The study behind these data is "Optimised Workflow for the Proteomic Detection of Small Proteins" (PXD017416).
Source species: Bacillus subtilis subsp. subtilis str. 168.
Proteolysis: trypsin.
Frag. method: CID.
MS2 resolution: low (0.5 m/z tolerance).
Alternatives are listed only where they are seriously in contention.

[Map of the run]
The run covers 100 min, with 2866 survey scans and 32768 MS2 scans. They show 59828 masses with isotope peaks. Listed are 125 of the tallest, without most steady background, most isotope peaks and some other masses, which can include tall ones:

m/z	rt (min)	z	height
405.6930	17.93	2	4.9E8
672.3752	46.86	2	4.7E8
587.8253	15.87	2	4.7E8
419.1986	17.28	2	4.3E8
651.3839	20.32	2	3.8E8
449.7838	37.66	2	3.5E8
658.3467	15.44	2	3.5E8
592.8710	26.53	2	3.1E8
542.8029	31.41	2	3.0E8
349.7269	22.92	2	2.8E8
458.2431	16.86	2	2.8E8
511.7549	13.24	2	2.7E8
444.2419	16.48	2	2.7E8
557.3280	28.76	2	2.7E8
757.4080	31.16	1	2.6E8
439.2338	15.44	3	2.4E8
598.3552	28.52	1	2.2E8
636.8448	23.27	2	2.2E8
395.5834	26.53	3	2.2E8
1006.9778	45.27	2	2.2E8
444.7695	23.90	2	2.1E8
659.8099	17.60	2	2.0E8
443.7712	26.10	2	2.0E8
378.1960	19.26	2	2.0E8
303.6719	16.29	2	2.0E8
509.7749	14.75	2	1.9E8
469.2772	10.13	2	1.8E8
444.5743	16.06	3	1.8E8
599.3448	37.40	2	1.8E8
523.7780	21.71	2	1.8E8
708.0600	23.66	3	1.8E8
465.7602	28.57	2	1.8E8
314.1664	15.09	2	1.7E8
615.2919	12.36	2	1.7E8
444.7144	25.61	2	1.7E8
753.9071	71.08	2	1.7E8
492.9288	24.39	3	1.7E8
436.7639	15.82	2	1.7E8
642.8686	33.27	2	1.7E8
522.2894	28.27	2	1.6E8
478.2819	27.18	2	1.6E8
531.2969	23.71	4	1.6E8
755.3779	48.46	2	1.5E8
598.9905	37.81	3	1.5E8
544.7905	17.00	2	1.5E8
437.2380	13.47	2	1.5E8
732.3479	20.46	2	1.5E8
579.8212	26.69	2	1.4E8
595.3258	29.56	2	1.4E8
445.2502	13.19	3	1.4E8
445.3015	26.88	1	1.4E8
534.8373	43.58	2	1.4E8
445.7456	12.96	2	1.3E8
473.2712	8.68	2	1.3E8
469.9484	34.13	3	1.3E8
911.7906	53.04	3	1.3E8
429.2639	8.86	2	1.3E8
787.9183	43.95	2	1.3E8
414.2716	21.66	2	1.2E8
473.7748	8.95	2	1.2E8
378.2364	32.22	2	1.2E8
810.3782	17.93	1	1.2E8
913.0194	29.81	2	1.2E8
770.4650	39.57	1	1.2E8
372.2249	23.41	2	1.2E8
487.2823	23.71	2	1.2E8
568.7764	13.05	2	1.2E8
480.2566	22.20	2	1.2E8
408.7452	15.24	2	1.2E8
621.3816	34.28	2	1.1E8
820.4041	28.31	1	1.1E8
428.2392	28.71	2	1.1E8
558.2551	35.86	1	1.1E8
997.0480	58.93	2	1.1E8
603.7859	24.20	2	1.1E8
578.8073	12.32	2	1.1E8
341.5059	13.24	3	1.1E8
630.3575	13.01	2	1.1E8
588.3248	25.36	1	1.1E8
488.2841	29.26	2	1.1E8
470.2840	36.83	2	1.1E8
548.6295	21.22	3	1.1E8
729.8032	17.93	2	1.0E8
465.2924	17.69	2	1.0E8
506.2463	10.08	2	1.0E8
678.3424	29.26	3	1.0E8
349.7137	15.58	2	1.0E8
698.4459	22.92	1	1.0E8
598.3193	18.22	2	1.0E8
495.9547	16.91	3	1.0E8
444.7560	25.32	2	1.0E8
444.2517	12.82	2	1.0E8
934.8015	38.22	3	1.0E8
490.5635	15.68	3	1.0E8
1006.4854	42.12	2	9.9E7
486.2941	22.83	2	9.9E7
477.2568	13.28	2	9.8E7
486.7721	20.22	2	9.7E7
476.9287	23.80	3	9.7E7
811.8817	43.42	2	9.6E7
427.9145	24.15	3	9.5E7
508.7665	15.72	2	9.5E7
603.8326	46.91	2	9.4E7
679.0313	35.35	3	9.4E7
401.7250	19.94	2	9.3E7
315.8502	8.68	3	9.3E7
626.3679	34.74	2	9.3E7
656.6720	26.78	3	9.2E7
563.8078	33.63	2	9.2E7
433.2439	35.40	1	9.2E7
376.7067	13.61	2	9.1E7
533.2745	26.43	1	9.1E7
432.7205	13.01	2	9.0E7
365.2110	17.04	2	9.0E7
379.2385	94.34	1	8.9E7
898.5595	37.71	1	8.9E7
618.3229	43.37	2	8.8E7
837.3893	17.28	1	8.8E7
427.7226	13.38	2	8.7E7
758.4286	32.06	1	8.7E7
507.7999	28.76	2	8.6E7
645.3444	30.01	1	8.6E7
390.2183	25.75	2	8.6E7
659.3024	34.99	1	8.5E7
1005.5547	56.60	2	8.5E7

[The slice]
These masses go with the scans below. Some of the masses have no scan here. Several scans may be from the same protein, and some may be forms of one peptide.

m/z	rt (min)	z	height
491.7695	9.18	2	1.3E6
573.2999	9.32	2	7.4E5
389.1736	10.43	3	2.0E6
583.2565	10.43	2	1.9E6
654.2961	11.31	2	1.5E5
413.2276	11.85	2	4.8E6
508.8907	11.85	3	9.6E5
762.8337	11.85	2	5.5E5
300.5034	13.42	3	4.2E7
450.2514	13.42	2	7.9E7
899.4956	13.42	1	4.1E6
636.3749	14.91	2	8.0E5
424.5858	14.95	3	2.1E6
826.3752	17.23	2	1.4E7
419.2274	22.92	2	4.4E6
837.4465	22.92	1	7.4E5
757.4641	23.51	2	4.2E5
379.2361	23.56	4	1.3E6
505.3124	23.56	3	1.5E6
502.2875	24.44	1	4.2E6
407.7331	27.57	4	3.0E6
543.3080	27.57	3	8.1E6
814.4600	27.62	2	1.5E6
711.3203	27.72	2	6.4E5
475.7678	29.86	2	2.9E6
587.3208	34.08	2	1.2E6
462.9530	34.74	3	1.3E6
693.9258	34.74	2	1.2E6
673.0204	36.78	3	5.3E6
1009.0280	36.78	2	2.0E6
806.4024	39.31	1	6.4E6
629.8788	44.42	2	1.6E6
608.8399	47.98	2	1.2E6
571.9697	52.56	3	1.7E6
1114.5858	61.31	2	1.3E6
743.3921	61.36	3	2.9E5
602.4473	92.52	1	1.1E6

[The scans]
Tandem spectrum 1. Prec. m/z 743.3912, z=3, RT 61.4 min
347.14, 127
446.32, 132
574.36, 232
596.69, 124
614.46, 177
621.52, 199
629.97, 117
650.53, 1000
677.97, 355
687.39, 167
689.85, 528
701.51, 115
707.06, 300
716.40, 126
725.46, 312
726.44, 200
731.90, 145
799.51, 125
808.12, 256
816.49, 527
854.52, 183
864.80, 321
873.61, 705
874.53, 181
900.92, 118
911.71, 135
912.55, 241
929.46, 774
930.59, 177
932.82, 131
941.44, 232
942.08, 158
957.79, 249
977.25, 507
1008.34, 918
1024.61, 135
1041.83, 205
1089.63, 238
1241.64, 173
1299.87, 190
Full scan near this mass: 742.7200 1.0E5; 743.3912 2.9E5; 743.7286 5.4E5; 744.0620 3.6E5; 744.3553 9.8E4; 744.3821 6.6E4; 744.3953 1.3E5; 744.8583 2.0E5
Annotation: 347.14 is y_3 +AEK; 446.32 is y_4 +V; 574.36 is y_5 +Q; 687.39 is y_6 +L; 873.61 is y_8 +GE; 1089.63 is y_10 +SE; 1299.87 is y_12 +PI; 650.53 is y_12(2+); 808.12 is y_15(2+) +MAL; 864.80 is y_16(2+) +L; 957.79 is y_17(2+) +W; 1008.34 is y_18(2+) +T; 614.46 is b_5; 929.46 is b_8 +MAL; 941.44 is b_17(2+); 977.25 is b_18(2+) +A; 1041.83 is b_19(2+) +E; 912.55 is b_8-17; 932.82 is b_17-18(2+); 707.06 is y_13(2+) or b_13(2+); 816.49 is y_7 or b_7; 874.53 is y_8 isotope; 930.59 is b_8 isotope
Top candidate: NVTWLMALPISEGELQVAEK, very high
Protein: Immunity protein YqcF (yqcF, P45941)

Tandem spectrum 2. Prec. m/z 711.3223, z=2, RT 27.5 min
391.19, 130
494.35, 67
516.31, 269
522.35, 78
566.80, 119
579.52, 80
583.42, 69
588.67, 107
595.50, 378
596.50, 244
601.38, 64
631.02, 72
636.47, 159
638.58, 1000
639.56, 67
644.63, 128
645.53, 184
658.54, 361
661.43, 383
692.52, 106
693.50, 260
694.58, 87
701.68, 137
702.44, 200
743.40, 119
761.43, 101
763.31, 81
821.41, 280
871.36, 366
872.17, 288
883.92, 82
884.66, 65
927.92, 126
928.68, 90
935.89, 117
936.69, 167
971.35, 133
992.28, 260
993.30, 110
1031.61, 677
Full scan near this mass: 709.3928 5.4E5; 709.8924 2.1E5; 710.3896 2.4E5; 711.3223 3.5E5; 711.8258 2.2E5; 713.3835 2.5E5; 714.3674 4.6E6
Annotation: 661.43 is y_6; 821.41 is y_7 +C[+57.0215]; 1031.61 is y_9 +PL; 516.31 is y_9(2+); 566.80 is y_10(2+) +T; 391.19 is b_4; 601.38 is b_6 +PL; 761.43 is b_7 +C[+57.0215]; 971.35 is b_9 +PL; 583.42 is b_6-18; 743.40 is b_7-18; 702.44 is precursor-18(2+)
Top candidate: SSDTPLC[+57.0215]PLC[+57.0215]GSK, high
Protein: Uncharacterized protein YdjO (ydjO, O34759)

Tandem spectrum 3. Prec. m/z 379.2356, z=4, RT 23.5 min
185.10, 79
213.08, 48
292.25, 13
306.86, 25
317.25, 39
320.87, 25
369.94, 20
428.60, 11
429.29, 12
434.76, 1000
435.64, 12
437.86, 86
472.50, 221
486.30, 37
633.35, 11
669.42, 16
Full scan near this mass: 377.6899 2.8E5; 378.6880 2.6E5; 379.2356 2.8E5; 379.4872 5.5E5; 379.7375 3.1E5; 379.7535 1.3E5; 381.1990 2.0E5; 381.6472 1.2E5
Annotation: 429.29 is y_4; 486.30 is y_5 +G; 633.35 is y_6 +F; 317.25 is y_6(2+); 437.86 is y_9(2+) +LGA; 434.76 is y_13(3+); 472.50 is y_14(3+) +I; 213.08 is b_2 +VI; 320.87 is b_6(2+); 185.10 is a_2
Top candidate: VIARTVLGAFGGKPK, high
Protein: Immunity protein YqcF (yqcF, P45941)

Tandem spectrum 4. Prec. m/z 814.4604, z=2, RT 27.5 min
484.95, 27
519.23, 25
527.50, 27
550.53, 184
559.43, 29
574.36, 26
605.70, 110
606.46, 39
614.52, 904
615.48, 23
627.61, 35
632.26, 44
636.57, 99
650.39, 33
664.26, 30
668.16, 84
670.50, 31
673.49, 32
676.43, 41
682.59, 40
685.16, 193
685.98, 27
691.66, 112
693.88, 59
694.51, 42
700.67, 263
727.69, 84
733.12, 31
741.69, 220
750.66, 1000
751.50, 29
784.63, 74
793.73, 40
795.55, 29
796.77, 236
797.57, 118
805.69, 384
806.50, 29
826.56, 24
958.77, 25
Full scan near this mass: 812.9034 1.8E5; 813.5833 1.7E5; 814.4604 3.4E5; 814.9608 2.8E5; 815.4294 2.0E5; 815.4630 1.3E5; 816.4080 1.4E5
Annotation: 574.36 is y_5; 673.49 is y_6 +V; 614.52 is y_10(2+); 700.67 is y_12(2+) +GD; 670.50 is b_6; 826.56 is b_7 +R; 685.16 is b_12(2+); 741.69 is b_13(2+) +I; 805.69 is precursor-18(2+)
Top candidate: VEGDLRREVSLNIK, very high
Protein: Small ribosomal subunit protein uS13 (rpsM, P20282)

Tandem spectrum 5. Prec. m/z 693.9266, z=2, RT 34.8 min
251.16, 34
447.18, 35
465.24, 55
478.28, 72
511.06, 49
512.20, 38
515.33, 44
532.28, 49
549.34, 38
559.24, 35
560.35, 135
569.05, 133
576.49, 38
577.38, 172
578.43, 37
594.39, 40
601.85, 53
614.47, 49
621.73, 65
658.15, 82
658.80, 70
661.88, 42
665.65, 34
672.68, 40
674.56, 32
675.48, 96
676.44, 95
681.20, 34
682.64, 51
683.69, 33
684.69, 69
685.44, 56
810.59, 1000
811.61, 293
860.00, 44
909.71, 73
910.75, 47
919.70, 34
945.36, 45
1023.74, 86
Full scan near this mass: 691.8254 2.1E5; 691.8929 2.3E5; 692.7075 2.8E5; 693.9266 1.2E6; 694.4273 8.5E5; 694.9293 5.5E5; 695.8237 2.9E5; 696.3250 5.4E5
Annotation: 515.33 is y_4; 614.47 is y_5 +V; 810.59 is y_7 +PV; 909.71 is y_8 +V; 1023.74 is y_9 +N; 569.05 is y_10(2+) +L; 251.16 is b_2 +SY; 478.28 is b_4 +LN; 577.38 is b_5 +V; 559.24 is b_5-18; 560.35 is b_5-17; 549.34 is a_5; 578.43 is b_5 isotope; 811.61 is y_7 isotope; 910.75 is y_8 isotope
Top candidate: SYLNVPVVIVRK, very high
Protein: Purine biosynthesis transcriptional repressor PurR (purR, P37551)

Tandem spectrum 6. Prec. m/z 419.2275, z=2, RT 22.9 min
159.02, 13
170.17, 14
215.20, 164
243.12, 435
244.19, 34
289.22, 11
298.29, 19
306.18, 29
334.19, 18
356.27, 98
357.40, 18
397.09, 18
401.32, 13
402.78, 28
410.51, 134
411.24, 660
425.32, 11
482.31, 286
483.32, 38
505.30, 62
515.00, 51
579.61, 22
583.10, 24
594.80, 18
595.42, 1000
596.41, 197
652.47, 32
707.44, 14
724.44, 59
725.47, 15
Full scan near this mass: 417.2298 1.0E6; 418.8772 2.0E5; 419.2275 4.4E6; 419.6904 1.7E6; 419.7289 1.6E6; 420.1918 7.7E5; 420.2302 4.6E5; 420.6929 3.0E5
Annotation: 425.32 is y_3 +SYR; 482.31 is y_4 +G; 595.42 is y_5 +I; 724.44 is y_6 +E; 243.12 is b_2 +IE; 356.27 is b_3 +I; 215.20 is a_2; 410.51 is precursor-18(2+); 357.40 is b_3 isotope; 596.41 is y_5 isotope; 725.47 is y_6 isotope
Top candidate: IEIGSYR, very high
Protein: Small ribosomal subunit protein uS13 (rpsM, P20282)

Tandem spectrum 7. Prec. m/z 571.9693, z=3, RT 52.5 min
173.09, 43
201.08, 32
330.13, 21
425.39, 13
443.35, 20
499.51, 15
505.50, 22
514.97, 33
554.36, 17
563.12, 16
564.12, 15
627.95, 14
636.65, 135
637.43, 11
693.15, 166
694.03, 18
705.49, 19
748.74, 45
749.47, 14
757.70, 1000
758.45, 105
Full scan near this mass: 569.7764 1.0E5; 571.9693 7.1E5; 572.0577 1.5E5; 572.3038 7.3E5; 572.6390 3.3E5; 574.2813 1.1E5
Annotation: 514.97 is y_8(2+); 636.65 is y_10(2+) +QN[+0.9840]; 693.15 is y_11(2+) +I; 757.70 is y_12(2+) +E; 505.50 is y_12(3+); 201.08 is b_2 +SI; 330.13 is b_3 +E; 173.09 is a_2
Top candidate: SIEIQN[+0.9840]GNFLRFFK, moderate or SIEIQ[+0.9840]NGNFLRFFK, very low or SIEIQNGN[+0.9840]FLRFFK, very low
The peaks do not settle the modification site.
Protein: Purine biosynthesis transcriptional repressor PurR (purR, P37551)

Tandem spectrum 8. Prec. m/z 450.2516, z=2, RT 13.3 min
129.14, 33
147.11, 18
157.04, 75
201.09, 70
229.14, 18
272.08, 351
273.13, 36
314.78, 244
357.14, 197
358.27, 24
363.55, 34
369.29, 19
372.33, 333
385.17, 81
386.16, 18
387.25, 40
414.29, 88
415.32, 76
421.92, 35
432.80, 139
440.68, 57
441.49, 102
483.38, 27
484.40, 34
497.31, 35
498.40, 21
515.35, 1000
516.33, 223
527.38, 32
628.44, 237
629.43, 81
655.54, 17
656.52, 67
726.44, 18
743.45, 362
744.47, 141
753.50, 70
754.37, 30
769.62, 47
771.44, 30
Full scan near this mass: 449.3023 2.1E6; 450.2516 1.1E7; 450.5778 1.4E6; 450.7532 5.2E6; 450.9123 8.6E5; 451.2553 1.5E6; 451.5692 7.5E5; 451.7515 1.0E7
Annotation: 147.11 is y_1 +K; 515.35 is y_4 +PRD; 628.44 is y_5 +I; 314.78 is y_5(2+); 743.45 is y_6 +D; 372.33 is y_6(2+); 421.92 is y_7(2+) +V; 157.04 is b_2 +GV; 272.08 is b_3 +D; 385.17 is b_4 +I; 753.50 is b_7 +PRD; 497.31 is y_4-18; 441.49 is precursor-18(2+); 386.16 is b_4 isotope; 516.33 is y_4 isotope; 629.43 is y_5 isotope; 744.47 is y_6 isotope; 754.37 is b_7 isotope
Top candidate: GVDIPRDK, very high
Protein: Small ribosomal subunit protein uS13 (rpsM, P20282)

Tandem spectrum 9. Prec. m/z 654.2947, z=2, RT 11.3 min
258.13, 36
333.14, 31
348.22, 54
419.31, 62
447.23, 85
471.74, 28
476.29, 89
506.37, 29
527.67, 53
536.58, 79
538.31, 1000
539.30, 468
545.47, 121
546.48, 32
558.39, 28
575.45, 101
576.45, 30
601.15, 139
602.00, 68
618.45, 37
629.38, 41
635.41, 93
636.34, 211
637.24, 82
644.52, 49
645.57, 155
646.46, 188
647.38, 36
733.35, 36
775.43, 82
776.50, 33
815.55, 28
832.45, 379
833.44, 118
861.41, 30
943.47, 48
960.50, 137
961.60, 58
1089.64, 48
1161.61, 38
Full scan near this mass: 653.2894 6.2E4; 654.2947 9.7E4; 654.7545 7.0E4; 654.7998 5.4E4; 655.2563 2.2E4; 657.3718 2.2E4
Annotation: 333.14 is y_3 +GEK; 447.23 is y_4 +N; 575.45 is y_5 +Q; 646.46 is y_6 +A; 775.43 is y_7 +E; 832.45 is y_8 +G; 960.50 is y_9 +Q; 1089.64 is y_10 +E; 545.47 is y_10(2+); 348.22 is b_3 +FAE; 476.29 is b_4 +Q; 733.35 is b_7 +GEA; 861.41 is b_8 +Q; 1161.61 is b_11 +NGE; 258.13 is y_2-18; 558.39 is y_5-17; 629.38 is y_6-17; 815.55 is y_8-17; 943.47 is y_9-17; 471.74 is y_9-18(2+); 645.57 is precursor-18(2+); 576.45 is y_5 isotope; 647.38 is y_6 isotope; 776.50 is y_7 isotope; 833.44 is y_8 isotope; 961.60 is y_9 isotope
Top candidate: FAEQGEAQNGEK, very high
Protein: Motility protein A (motA, P28611)

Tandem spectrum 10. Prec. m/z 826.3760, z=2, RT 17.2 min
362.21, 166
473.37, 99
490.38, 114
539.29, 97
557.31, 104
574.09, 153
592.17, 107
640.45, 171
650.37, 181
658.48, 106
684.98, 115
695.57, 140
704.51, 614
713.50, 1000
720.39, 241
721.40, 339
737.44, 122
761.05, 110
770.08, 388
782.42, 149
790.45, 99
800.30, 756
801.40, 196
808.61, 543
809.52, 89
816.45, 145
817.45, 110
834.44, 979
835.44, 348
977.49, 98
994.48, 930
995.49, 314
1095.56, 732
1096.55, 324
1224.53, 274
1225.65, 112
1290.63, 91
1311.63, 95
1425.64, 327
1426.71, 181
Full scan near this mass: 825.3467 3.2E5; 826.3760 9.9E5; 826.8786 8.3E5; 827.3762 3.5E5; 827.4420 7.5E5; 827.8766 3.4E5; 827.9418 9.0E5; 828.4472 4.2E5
Annotation: 362.21 is y_4; 490.38 is y_5 +Q; 650.37 is y_6 +C[+57.0215]; 737.44 is y_7 +S; 834.44 is y_8 +P; 994.48 is y_9 +C[+57.0215]; 1095.56 is y_10 +T; 1224.53 is y_11 +E; 1311.63 is y_12 +S; 684.98 is y_13(2+) +G; 1425.64 is y_14 +G; 713.50 is y_14(2+); 770.08 is y_15(2+) +L; 557.31 is b_6; 658.48 is b_7 +T; 1290.63 is b_12; 473.37 is y_5-17; 720.39 is y_7-17; 816.45 is y_8-18; 977.49 is y_9-17; 704.51 is y_14-18(2+); 761.05 is y_15-18(2+); 640.45 is b_7-18; 790.45 is a_8; 539.29 is b_6-18 or y_10-18(2+); 835.44 is y_8 isotope; 995.49 is y_9 isotope; 1096.55 is y_10 isotope; 1225.65 is y_11 isotope; 1426.71 is y_14 isotope
Top candidate: ILGGSETC[+57.0215]PSC[+57.0215]QGTGK, very high
Protein: Uncharacterized protein YuiA (yuiA, O32110)

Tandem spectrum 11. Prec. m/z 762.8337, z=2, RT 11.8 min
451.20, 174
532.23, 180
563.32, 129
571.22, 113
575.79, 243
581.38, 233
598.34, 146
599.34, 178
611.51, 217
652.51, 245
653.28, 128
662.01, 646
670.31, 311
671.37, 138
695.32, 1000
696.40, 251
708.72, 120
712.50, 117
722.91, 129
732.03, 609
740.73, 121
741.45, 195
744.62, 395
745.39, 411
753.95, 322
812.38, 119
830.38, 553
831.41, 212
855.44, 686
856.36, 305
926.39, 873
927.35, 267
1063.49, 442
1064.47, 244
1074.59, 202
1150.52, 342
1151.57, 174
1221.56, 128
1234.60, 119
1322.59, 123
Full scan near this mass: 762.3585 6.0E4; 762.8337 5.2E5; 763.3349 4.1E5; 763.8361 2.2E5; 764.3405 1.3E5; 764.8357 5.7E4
Annotation: 451.20 is y_4; 598.34 is y_5 +F; 695.32 is y_6 +P; 855.44 is y_7 +C[+57.0215]; 926.39 is y_8 +A; 1063.49 is y_9 +H; 532.23 is y_9(2+); 1150.52 is y_10 +S; 575.79 is y_10(2+); 1221.56 is y_11 +A; 611.51 is y_11(2+); 1322.59 is y_12 +T; 662.01 is y_12(2+); 712.50 is y_13(2+) +T; 599.34 is b_6; 670.31 is b_7 +A; 830.38 is b_8 +C[+57.0215]; 1074.59 is b_10 +PF; 1234.60 is b_11 +C[+57.0215]; 581.38 is b_6-18; 812.38 is b_8-18; 571.22 is a_6; 753.95 is precursor-18(2+); 671.37 is b_7 isotope; 696.40 is y_6 isotope; 831.41 is b_8 isotope; 856.36 is y_7 isotope; 1064.47 is y_9 isotope; 1151.57 is y_10 isotope
Top candidate: TTTASHAC[+57.0215]PFC[+57.0215]SGK, very high
Protein: Uncharacterized protein YuiA (yuiA, O32110)

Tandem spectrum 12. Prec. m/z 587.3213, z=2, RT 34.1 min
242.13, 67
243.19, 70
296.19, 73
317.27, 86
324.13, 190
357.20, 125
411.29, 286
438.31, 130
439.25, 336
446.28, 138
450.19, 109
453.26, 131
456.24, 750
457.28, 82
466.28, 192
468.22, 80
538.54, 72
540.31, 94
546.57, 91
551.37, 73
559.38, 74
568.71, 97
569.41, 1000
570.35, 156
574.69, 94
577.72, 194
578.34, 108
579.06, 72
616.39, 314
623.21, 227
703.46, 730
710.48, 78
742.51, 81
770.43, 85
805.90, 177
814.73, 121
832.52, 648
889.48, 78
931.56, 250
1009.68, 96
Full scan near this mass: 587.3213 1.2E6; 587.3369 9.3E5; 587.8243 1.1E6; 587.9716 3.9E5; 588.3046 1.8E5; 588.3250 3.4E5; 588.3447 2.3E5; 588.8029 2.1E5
Annotation: 317.27 is y_3 +GLK; 446.28 is y_4 +E; 559.38 is y_5 +I; 616.39 is y_6 +G; 703.46 is y_7 +S; 832.52 is y_8 +E; 931.56 is y_9 +V; 466.28 is y_9(2+); 242.13 is y_2-18; 453.26 is b_4-18; 540.31 is b_5-18; 710.48 is b_7-18; 578.34 is precursor-18(2+); 579.06 is precursor-17(2+)
Top candidate: ELVESGIEGLK, very high
Protein: Uncharacterized protein YbcI (ybcI, O34380)

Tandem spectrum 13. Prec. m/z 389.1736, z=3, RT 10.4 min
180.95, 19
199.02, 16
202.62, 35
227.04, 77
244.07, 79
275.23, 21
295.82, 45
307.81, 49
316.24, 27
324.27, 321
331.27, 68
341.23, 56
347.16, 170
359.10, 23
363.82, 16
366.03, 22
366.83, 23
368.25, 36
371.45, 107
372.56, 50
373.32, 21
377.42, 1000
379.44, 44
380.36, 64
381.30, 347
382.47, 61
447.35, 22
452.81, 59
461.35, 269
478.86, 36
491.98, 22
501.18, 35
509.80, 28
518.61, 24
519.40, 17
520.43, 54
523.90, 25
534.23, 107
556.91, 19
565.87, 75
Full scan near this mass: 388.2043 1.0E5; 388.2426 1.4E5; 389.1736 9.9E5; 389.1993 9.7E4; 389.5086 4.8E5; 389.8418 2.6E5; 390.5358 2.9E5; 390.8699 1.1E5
Annotation: 324.27 is y_5(2+); 381.30 is y_6(2+) +N; 461.35 is y_7(2+) +C[+57.0215]
Top candidate: EDC[+57.0215]NGWTRK, very high
Protein: Uncharacterized protein YdjO (ydjO, O34759)

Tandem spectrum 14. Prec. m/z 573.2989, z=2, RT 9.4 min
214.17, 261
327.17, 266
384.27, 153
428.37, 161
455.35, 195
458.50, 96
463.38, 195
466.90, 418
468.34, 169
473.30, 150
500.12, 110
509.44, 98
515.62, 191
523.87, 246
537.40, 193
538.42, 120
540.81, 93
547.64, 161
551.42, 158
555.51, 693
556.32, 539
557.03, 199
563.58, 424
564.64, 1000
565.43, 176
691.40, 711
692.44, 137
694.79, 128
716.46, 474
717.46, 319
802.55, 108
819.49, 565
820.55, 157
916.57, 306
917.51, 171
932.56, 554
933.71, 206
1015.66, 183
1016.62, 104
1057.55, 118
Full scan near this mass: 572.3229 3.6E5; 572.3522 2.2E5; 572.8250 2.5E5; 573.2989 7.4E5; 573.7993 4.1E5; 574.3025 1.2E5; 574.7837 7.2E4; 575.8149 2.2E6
Annotation: 463.38 is y_4; 691.40 is y_6 +NN; 819.49 is y_7 +Q; 932.56 is y_8 +L; 466.90 is y_8(2+); 523.87 is y_9(2+) +N; 214.17 is b_2 +VN; 327.17 is b_3 +L; 455.35 is b_4 +Q; 551.42 is b_5-18; 564.64 is precursor-18(2+); 692.44 is y_6 isotope; 820.55 is y_7 isotope; 933.71 is y_8 isotope
Top candidate: VNLQNNSQTK, very high
Protein: Uncharacterized protein YdjO (ydjO, O34759)

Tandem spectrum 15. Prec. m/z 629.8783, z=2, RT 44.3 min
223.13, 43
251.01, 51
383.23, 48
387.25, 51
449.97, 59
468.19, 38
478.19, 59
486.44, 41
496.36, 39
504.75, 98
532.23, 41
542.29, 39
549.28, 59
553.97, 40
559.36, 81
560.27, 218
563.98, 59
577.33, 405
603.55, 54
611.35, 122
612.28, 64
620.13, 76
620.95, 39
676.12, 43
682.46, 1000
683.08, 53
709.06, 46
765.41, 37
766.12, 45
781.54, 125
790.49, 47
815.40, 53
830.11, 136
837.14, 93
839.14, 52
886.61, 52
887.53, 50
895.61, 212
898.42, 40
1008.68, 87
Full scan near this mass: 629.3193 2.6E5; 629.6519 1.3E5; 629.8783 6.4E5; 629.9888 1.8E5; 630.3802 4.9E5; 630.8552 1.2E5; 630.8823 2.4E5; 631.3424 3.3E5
Relative to scan 5, this peptide measures about 128.10 Da lighter. Recurring here: that scan's b_2, b_4 and b_5. Moved by the same mass: that scan's y_4 to 387.25 (y_3 here), y_5 to 486.44 (y_4 here), y_7 to 682.46 (y_6 here), y_8 to 781.54 (y_7 here), y_9 to 895.61 (y_8 here).
Annotation: 387.25 is y_3 +IVR; 486.44 is y_4 +V; 682.46 is y_6 +PV; 781.54 is y_7 +V; 895.61 is y_8 +N; 1008.68 is y_9 +L; 504.75 is y_9(2+); 251.01 is b_2 +SY; 478.19 is b_4 +LN; 577.33 is b_5 +V; 559.36 is b_5-18; 560.27 is b_5-17; 223.13 is a_2; 549.28 is a_5
Top candidate: SYLNVPVVIVR, very high
Protein: Purine biosynthesis transcriptional repressor PurR (purR, P37551)

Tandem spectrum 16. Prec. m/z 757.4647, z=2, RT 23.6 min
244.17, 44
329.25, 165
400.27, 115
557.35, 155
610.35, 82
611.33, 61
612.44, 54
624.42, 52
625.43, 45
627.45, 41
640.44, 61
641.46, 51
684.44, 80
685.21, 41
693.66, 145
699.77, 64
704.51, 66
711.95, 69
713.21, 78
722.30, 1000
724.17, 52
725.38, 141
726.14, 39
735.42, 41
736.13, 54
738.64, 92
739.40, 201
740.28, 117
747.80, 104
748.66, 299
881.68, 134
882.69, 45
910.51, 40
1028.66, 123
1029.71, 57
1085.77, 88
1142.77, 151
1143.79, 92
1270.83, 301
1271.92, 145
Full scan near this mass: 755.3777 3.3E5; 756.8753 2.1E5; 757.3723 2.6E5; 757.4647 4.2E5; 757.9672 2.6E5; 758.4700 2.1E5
Annotation: 244.17 is y_2 +PK; 704.51 is y_7; 640.44 is b_6; 881.68 is b_9 +LGA; 1028.66 is b_10 +F; 1085.77 is b_11 +G; 1142.77 is b_12 +G; 1270.83 is b_13 +K; 684.44 is b_14(2+) +P; 748.66 is precursor-18(2+); 882.69 is b_9 isotope; 1029.71 is b_10 isotope; 1143.79 is b_12 isotope; 1271.92 is b_13 isotope
Top candidate: VIARTVLGAFGGKPK, very high
Protein: Immunity protein YqcF (yqcF, P45941)

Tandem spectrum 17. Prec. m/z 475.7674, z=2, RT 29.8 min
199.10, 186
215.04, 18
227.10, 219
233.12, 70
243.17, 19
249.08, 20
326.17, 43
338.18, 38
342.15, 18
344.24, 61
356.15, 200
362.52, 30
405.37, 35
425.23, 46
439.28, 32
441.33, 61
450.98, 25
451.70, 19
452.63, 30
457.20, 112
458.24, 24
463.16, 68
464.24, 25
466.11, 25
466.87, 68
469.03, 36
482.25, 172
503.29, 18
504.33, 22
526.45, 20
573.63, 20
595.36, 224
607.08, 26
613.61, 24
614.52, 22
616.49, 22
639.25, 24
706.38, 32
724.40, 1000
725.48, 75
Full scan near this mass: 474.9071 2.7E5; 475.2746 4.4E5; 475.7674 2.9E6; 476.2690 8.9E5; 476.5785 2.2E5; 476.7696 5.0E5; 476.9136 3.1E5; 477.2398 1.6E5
Relative to scan 6, the neutral mass is about 113.08 Da heavier. Shared peaks include scan 6's y_3, y_4, y_5 and y_6. Shifted by that mass: scan 6's b_2 to 356.15 (b_3 here).
Annotation: 425.23 is y_3 +SYR; 482.25 is y_4 +G; 595.36 is y_5 +I; 724.40 is y_6 +E; 227.10 is b_2 +LI; 356.15 is b_3 +E; 526.45 is b_5 +IG; 706.38 is y_6-18; 199.10 is a_2; 441.33 is a_4; 725.48 is y_6 isotope
Top candidate: LIEIGSYR, very high
Protein: Small ribosomal subunit protein uS13 (rpsM, P20282)

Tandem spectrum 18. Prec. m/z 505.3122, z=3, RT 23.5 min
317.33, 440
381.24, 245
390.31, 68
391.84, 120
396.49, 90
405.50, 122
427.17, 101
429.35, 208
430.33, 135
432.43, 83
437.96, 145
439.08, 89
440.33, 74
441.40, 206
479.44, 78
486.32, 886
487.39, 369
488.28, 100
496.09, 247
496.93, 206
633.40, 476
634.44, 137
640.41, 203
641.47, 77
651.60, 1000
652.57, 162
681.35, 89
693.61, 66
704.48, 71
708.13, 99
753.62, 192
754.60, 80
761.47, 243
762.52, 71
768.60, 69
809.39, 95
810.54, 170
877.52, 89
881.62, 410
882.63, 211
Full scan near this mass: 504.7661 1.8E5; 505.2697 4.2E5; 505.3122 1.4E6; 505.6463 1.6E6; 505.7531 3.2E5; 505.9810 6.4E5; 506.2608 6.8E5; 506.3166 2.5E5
The same neutral mass as scan 16, in a different charge state and at about the same time. Shared peaks include that scan's b_6, b_9 and y_7.
Annotation: 429.35 is y_4; 486.32 is y_5 +G; 633.40 is y_6 +F; 317.33 is y_6(2+); 704.48 is y_7 +A; 761.47 is y_8 +G; 381.24 is y_8(2+); 437.96 is y_9(2+) +L; 651.60 is y_13(2+); 708.13 is y_14(2+) +I; 440.33 is b_4; 640.41 is b_6 +TV; 753.62 is b_7 +L; 810.54 is b_8 +G; 881.62 is b_9 +A; 441.40 is b_9(2+); 432.43 is b_9-18(2+); 634.44 is y_6 isotope; 641.47 is b_6 isotope; 754.60 is b_7 isotope; 762.52 is y_8 isotope; 882.63 is b_9 isotope
Top candidate: VIARTVLGAFGGKPK, very high
Protein: Immunity protein YqcF (yqcF, P45941)

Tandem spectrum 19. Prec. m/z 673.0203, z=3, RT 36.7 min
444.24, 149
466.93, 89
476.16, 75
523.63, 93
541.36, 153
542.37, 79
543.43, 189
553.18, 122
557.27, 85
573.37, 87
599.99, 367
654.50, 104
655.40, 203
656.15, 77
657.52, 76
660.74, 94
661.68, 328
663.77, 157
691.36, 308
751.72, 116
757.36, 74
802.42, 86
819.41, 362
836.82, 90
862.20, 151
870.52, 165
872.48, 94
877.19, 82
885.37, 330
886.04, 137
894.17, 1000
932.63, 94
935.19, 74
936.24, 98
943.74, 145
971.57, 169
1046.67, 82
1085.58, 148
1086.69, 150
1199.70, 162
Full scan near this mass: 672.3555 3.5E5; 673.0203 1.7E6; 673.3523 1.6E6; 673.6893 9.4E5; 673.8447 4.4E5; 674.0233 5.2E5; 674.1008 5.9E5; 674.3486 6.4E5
Compared with scan 14, the neutral mass is about 871.46 Da heavier. The peaks in common include scan 14's y_6, y_7, y_8, y_8(2+) and y_9(2+). Moved by the same mass: that scan's b_2 to 1085.58 (b_10 here).
Annotation: 691.36 is y_6; 819.41 is y_7 +Q; 932.63 is y_8 +L; 466.93 is y_8(2+); 1046.67 is y_9 +N; 523.63 is y_9(2+); 573.37 is y_10(2+) +V; 751.72 is y_13(2+) +RSL; 836.82 is y_15(2+) +GI; 894.17 is y_16(2+) +D; 943.74 is y_17(2+) +V; 872.48 is b_8; 971.57 is b_9 +V; 1085.58 is b_10 +N; 543.43 is b_10(2+); 599.99 is b_11(2+) +L; 663.77 is b_12(2+) +Q; 885.37 is b_16(2+); 936.24 is b_17(2+) +T; 802.42 is y_7-17
Top candidate: MVDGIRSLVNLQNNSQTK, very high
Protein: Uncharacterized protein YdjO (ydjO, O34759)

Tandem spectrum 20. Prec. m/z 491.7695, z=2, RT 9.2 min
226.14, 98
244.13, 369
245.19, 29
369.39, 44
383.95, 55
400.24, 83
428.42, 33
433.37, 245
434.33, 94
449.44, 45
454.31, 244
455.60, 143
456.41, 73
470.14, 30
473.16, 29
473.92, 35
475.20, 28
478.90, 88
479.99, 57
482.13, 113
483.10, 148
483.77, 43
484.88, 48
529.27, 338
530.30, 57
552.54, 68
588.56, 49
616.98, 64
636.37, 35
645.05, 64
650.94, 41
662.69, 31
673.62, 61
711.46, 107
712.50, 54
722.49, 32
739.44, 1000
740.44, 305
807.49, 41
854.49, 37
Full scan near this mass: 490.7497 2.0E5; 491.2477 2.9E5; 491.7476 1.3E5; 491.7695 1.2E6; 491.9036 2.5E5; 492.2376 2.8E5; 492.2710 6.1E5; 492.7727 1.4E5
Annotation: 454.31 is y_4; 711.46 is y_6 +QE; 400.24 is b_3 +RN[+0.9840]Q; 529.27 is b_4 +E; 739.44 is b_6 +PL; 226.14 is y_2-18; 244.13 is a_2 or y_2; 483.10 is precursor-18(2+); 530.30 is b_4 isotope; 712.50 is y_6 isotope; 740.44 is b_6 isotope
Top candidate: RN[+0.9840]QEPLPK, low or RNQ[+0.9840]EPLPK, low
The peaks do not settle the modification site.
Protein: Uncharacterized protein YdjO (ydjO, O34759)

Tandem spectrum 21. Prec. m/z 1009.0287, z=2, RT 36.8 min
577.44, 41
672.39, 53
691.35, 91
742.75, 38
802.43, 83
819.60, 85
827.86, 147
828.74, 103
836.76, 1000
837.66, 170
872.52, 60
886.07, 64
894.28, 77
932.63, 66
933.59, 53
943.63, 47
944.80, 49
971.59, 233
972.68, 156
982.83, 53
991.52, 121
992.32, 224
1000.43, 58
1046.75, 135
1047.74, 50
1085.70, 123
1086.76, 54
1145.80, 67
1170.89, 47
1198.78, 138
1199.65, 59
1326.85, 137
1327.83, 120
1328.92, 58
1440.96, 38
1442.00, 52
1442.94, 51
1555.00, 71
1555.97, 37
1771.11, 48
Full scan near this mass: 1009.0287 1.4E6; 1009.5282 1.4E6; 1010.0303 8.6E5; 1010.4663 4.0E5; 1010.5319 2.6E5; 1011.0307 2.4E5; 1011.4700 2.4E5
The same neutral mass as scan 19, in a different charge state and at about the same time. The peaks in common include that scan's b_9, b_10, y_6, y_7, y_8, y_9, y_15(2+) and y_16(2+).
Annotation: 577.44 is y_5; 691.35 is y_6 +N; 819.60 is y_7 +Q; 932.63 is y_8 +L; 1046.75 is y_9 +N; 1145.80 is y_10 +V; 836.76 is y_15(2+); 894.28 is y_16(2+) +D; 672.39 is b_6; 872.52 is b_8 +SL; 971.59 is b_9 +V; 1085.70 is b_10 +N; 1198.78 is b_11 +L; 1326.85 is b_12 +Q; 1440.96 is b_13 +N; 1555.00 is b_14 +N; 802.43 is y_7-17; 827.86 is y_15-18(2+); 1170.89 is a_11; 972.68 is b_9 isotope; 1047.74 is y_9 isotope; 1086.76 is b_10 isotope; 1199.65 is b_11 isotope; 1327.83 is b_12 isotope; 1555.97 is b_14 isotope
Top candidate: MVDGIRSLVNLQNNSQTK, very high
Protein: Uncharacterized protein YdjO (ydjO, O34759)

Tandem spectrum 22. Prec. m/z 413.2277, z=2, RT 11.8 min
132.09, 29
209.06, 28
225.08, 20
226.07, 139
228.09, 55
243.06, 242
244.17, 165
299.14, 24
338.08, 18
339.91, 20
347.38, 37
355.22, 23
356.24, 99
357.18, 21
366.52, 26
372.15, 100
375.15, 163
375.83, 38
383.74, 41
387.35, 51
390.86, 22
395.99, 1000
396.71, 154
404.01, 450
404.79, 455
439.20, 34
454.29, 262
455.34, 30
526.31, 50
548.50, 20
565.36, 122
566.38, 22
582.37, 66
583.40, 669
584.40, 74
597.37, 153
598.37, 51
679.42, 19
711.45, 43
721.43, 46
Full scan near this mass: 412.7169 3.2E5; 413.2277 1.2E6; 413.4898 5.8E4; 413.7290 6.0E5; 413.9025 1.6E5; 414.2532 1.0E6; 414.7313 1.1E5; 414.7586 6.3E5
Annotation: 244.17 is y_2 +PK; 454.29 is y_4 +PL; 583.40 is y_5 +E; 711.45 is y_6 +Q; 356.24 is y_6(2+); 243.06 is b_2 +NQ; 372.15 is b_3 +E; 582.37 is b_5 +PL; 679.42 is b_6 +P; 565.36 is y_5-18; 225.08 is b_2-18; 226.07 is b_2-17; 355.22 is b_3-17; 404.01 is precursor-18(2+); 455.34 is y_4 isotope; 584.40 is y_5 isotope
Top candidate: NQEPLPK, very high
Protein: Uncharacterized protein YdjO (ydjO, O34759)

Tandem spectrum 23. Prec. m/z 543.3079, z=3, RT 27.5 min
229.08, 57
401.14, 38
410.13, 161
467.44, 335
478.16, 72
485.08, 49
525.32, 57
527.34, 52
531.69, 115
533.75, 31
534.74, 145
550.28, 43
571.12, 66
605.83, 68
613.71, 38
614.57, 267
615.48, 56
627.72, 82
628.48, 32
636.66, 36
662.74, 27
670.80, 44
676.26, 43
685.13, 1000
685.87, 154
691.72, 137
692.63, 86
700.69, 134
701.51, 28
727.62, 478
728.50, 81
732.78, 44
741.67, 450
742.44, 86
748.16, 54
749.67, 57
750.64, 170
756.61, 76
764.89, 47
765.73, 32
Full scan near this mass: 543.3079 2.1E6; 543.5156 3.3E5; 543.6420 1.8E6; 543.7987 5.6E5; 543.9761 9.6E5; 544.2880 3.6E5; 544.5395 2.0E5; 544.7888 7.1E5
Same neutral mass as scan 4, at another charge and at about the same time. Shared peaks include scan 4's b_12(2+), b_13(2+), y_10(2+) and y_12(2+).
Annotation: 614.57 is y_10(2+); 410.13 is y_10(3+); 700.69 is y_12(2+) +GD; 467.44 is y_12(3+); 764.89 is y_13(2+) +E; 229.08 is b_2 +VE; 401.14 is b_4 +GD; 627.72 is b_11(2+); 685.13 is b_12(2+) +N; 741.67 is b_13(2+) +I
Top candidate: VEGDLRREVSLNIK, very high
Protein: Small ribosomal subunit protein uS13 (rpsM, P20282)

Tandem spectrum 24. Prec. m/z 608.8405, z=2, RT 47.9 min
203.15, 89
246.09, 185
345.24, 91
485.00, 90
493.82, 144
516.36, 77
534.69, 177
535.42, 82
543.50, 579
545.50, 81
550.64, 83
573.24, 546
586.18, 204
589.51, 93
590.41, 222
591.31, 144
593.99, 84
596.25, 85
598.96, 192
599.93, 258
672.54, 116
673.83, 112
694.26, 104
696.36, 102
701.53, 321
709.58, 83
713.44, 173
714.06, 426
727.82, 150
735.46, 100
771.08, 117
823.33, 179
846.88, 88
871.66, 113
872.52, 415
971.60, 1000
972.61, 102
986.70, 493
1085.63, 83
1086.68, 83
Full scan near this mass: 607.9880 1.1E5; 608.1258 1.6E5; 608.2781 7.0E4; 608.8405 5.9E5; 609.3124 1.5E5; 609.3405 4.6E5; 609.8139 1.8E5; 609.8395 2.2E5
Against scan 19, this peptide measures about 800.37 Da lighter. Shared peaks include that scan's b_8 and b_9. Moved by the same mass, divided by the ion's charge: scan 19's y_9 to 246.09 (y_2 here), y_16(2+) to 493.82 (y_9(2+) here).
Annotation: 246.09 is y_2 +NL; 345.24 is y_3 +V; 545.50 is y_5 +SL; 701.53 is y_6 +R; 871.66 is y_8 +GI; 986.70 is y_9 +D; 493.82 is y_9(2+); 516.36 is b_5; 672.54 is b_6 +R; 872.52 is b_8 +SL; 971.60 is b_9 +V; 485.00 is y_9-18(2+); 203.15 is a_2; 543.50 is y_10(2+) or b_10(2+); 1085.63 is b_10 or y_10; 599.93 is precursor-18(2+); 972.61 is b_9 isotope
Top candidate: MVDGIRSLVNL, very high
Protein: Uncharacterized protein YdjO (ydjO, O34759)

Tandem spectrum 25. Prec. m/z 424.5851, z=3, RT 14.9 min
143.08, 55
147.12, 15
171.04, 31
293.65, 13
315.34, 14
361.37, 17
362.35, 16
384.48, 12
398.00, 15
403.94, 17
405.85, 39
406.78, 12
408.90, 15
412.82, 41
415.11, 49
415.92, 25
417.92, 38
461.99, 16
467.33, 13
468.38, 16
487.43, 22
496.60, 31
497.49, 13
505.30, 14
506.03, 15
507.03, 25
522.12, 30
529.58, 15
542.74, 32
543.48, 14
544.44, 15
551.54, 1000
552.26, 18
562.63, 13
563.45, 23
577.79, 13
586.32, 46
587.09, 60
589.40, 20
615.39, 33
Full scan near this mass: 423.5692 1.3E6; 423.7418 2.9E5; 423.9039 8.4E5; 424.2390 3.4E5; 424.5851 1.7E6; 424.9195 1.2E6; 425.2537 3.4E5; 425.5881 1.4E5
Annotation: 487.43 is y_4; 615.39 is y_5 +Q; 551.54 is y_10(2+); 171.04 is b_2 +GI; 586.32 is b_6; 507.03 is b_10(2+); 563.45 is b_11(2+) +L; 143.08 is a_2
Top candidate: GIGRTTAQQVLK, very high
Protein: Small ribosomal subunit protein uS13 (rpsM, P20282)

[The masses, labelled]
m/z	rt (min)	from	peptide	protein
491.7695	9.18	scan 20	RN[+0.9840]QEPLPK (site uncertain)	ydjO
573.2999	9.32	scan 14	VNLQNNSQTK	ydjO
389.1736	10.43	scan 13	EDC[+57.0215]NGWTRK	ydjO
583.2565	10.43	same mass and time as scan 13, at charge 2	EDC[+57.0215]NGWTRK	ydjO
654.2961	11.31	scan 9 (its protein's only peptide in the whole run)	FAEQGEAQNGEK	motA (rests on one peptide)
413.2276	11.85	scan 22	NQEPLPK	ydjO
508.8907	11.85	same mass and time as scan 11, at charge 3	TTTASHAC[+57.0215]PFC[+57.0215]SGK	yuiA
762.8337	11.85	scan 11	TTTASHAC[+57.0215]PFC[+57.0215]SGK	yuiA
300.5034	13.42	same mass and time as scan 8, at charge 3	GVDIPRDK	rpsM
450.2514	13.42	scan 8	GVDIPRDK	rpsM
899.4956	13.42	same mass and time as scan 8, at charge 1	GVDIPRDK	rpsM
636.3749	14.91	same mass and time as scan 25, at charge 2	GIGRTTAQQVLK	rpsM
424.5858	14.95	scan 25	GIGRTTAQQVLK	rpsM
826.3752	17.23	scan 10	ILGGSETC[+57.0215]PSC[+57.0215]QGTGK	yuiA
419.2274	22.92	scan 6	IEIGSYR	rpsM
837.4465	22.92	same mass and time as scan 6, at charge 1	IEIGSYR	rpsM
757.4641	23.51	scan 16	VIARTVLGAFGGKPK	yqcF
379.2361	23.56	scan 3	VIARTVLGAFGGKPK	yqcF
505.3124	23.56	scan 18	VIARTVLGAFGGKPK	yqcF
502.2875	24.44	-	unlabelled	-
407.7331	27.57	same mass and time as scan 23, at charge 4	VEGDLRREVSLNIK	rpsM
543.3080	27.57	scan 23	VEGDLRREVSLNIK	rpsM
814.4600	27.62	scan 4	VEGDLRREVSLNIK	rpsM
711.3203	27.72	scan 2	SSDTPLC[+57.0215]PLC[+57.0215]GSK	ydjO
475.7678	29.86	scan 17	LIEIGSYR	rpsM
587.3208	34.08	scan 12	ELVESGIEGLK	ybcI
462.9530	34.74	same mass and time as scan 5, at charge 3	SYLNVPVVIVRK	purR
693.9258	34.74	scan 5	SYLNVPVVIVRK	purR
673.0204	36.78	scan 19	MVDGIRSLVNLQNNSQTK	ydjO
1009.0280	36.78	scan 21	MVDGIRSLVNLQNNSQTK	ydjO
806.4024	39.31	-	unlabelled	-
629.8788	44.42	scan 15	SYLNVPVVIVR	purR
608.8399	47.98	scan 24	MVDGIRSLVNL	ydjO
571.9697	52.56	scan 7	SIEIQN[+0.9840]GNFLRFFK (site uncertain)	purR
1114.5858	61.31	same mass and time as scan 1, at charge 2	NVTWLMALPISEGELQVAEK	yqcF
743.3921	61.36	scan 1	NVTWLMALPISEGELQVAEK	yqcF
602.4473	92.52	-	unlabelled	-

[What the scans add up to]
- Scans 1, 3, 16 and 18: 2 peptides of Immunity protein YqcF (yqcF, P45941). These scans cover residues 9-23 and 147-166 of its 192 residues.
- Scans 2, 13, 14, 19, 20, 21, 22 and 24: 7 peptides of Uncharacterized protein YdjO (ydjO, O34759). These scans cover residues 7-14, 25-33 and 37-67 of its 69 residues.
- Scans 4, 6, 8, 17, 23 and 25: 5 peptides of Small ribosomal subunit protein uS13 (rpsM, P20282). These scans cover residues 6-13, 24-35, 65-78 and 80-87 of its 121 residues.
- Scans 5, 7 and 15: 3 peptides of Purine biosynthesis transcriptional repressor PurR (purR, P37551). These scans cover residues 150-161 and 261-274 of its 285 residues.
- Scans 10 and 11: 2 peptides of Uncharacterized protein YuiA (yuiA, O32110). These scans cover residues 5-18 and 24-39 of its 47 residues.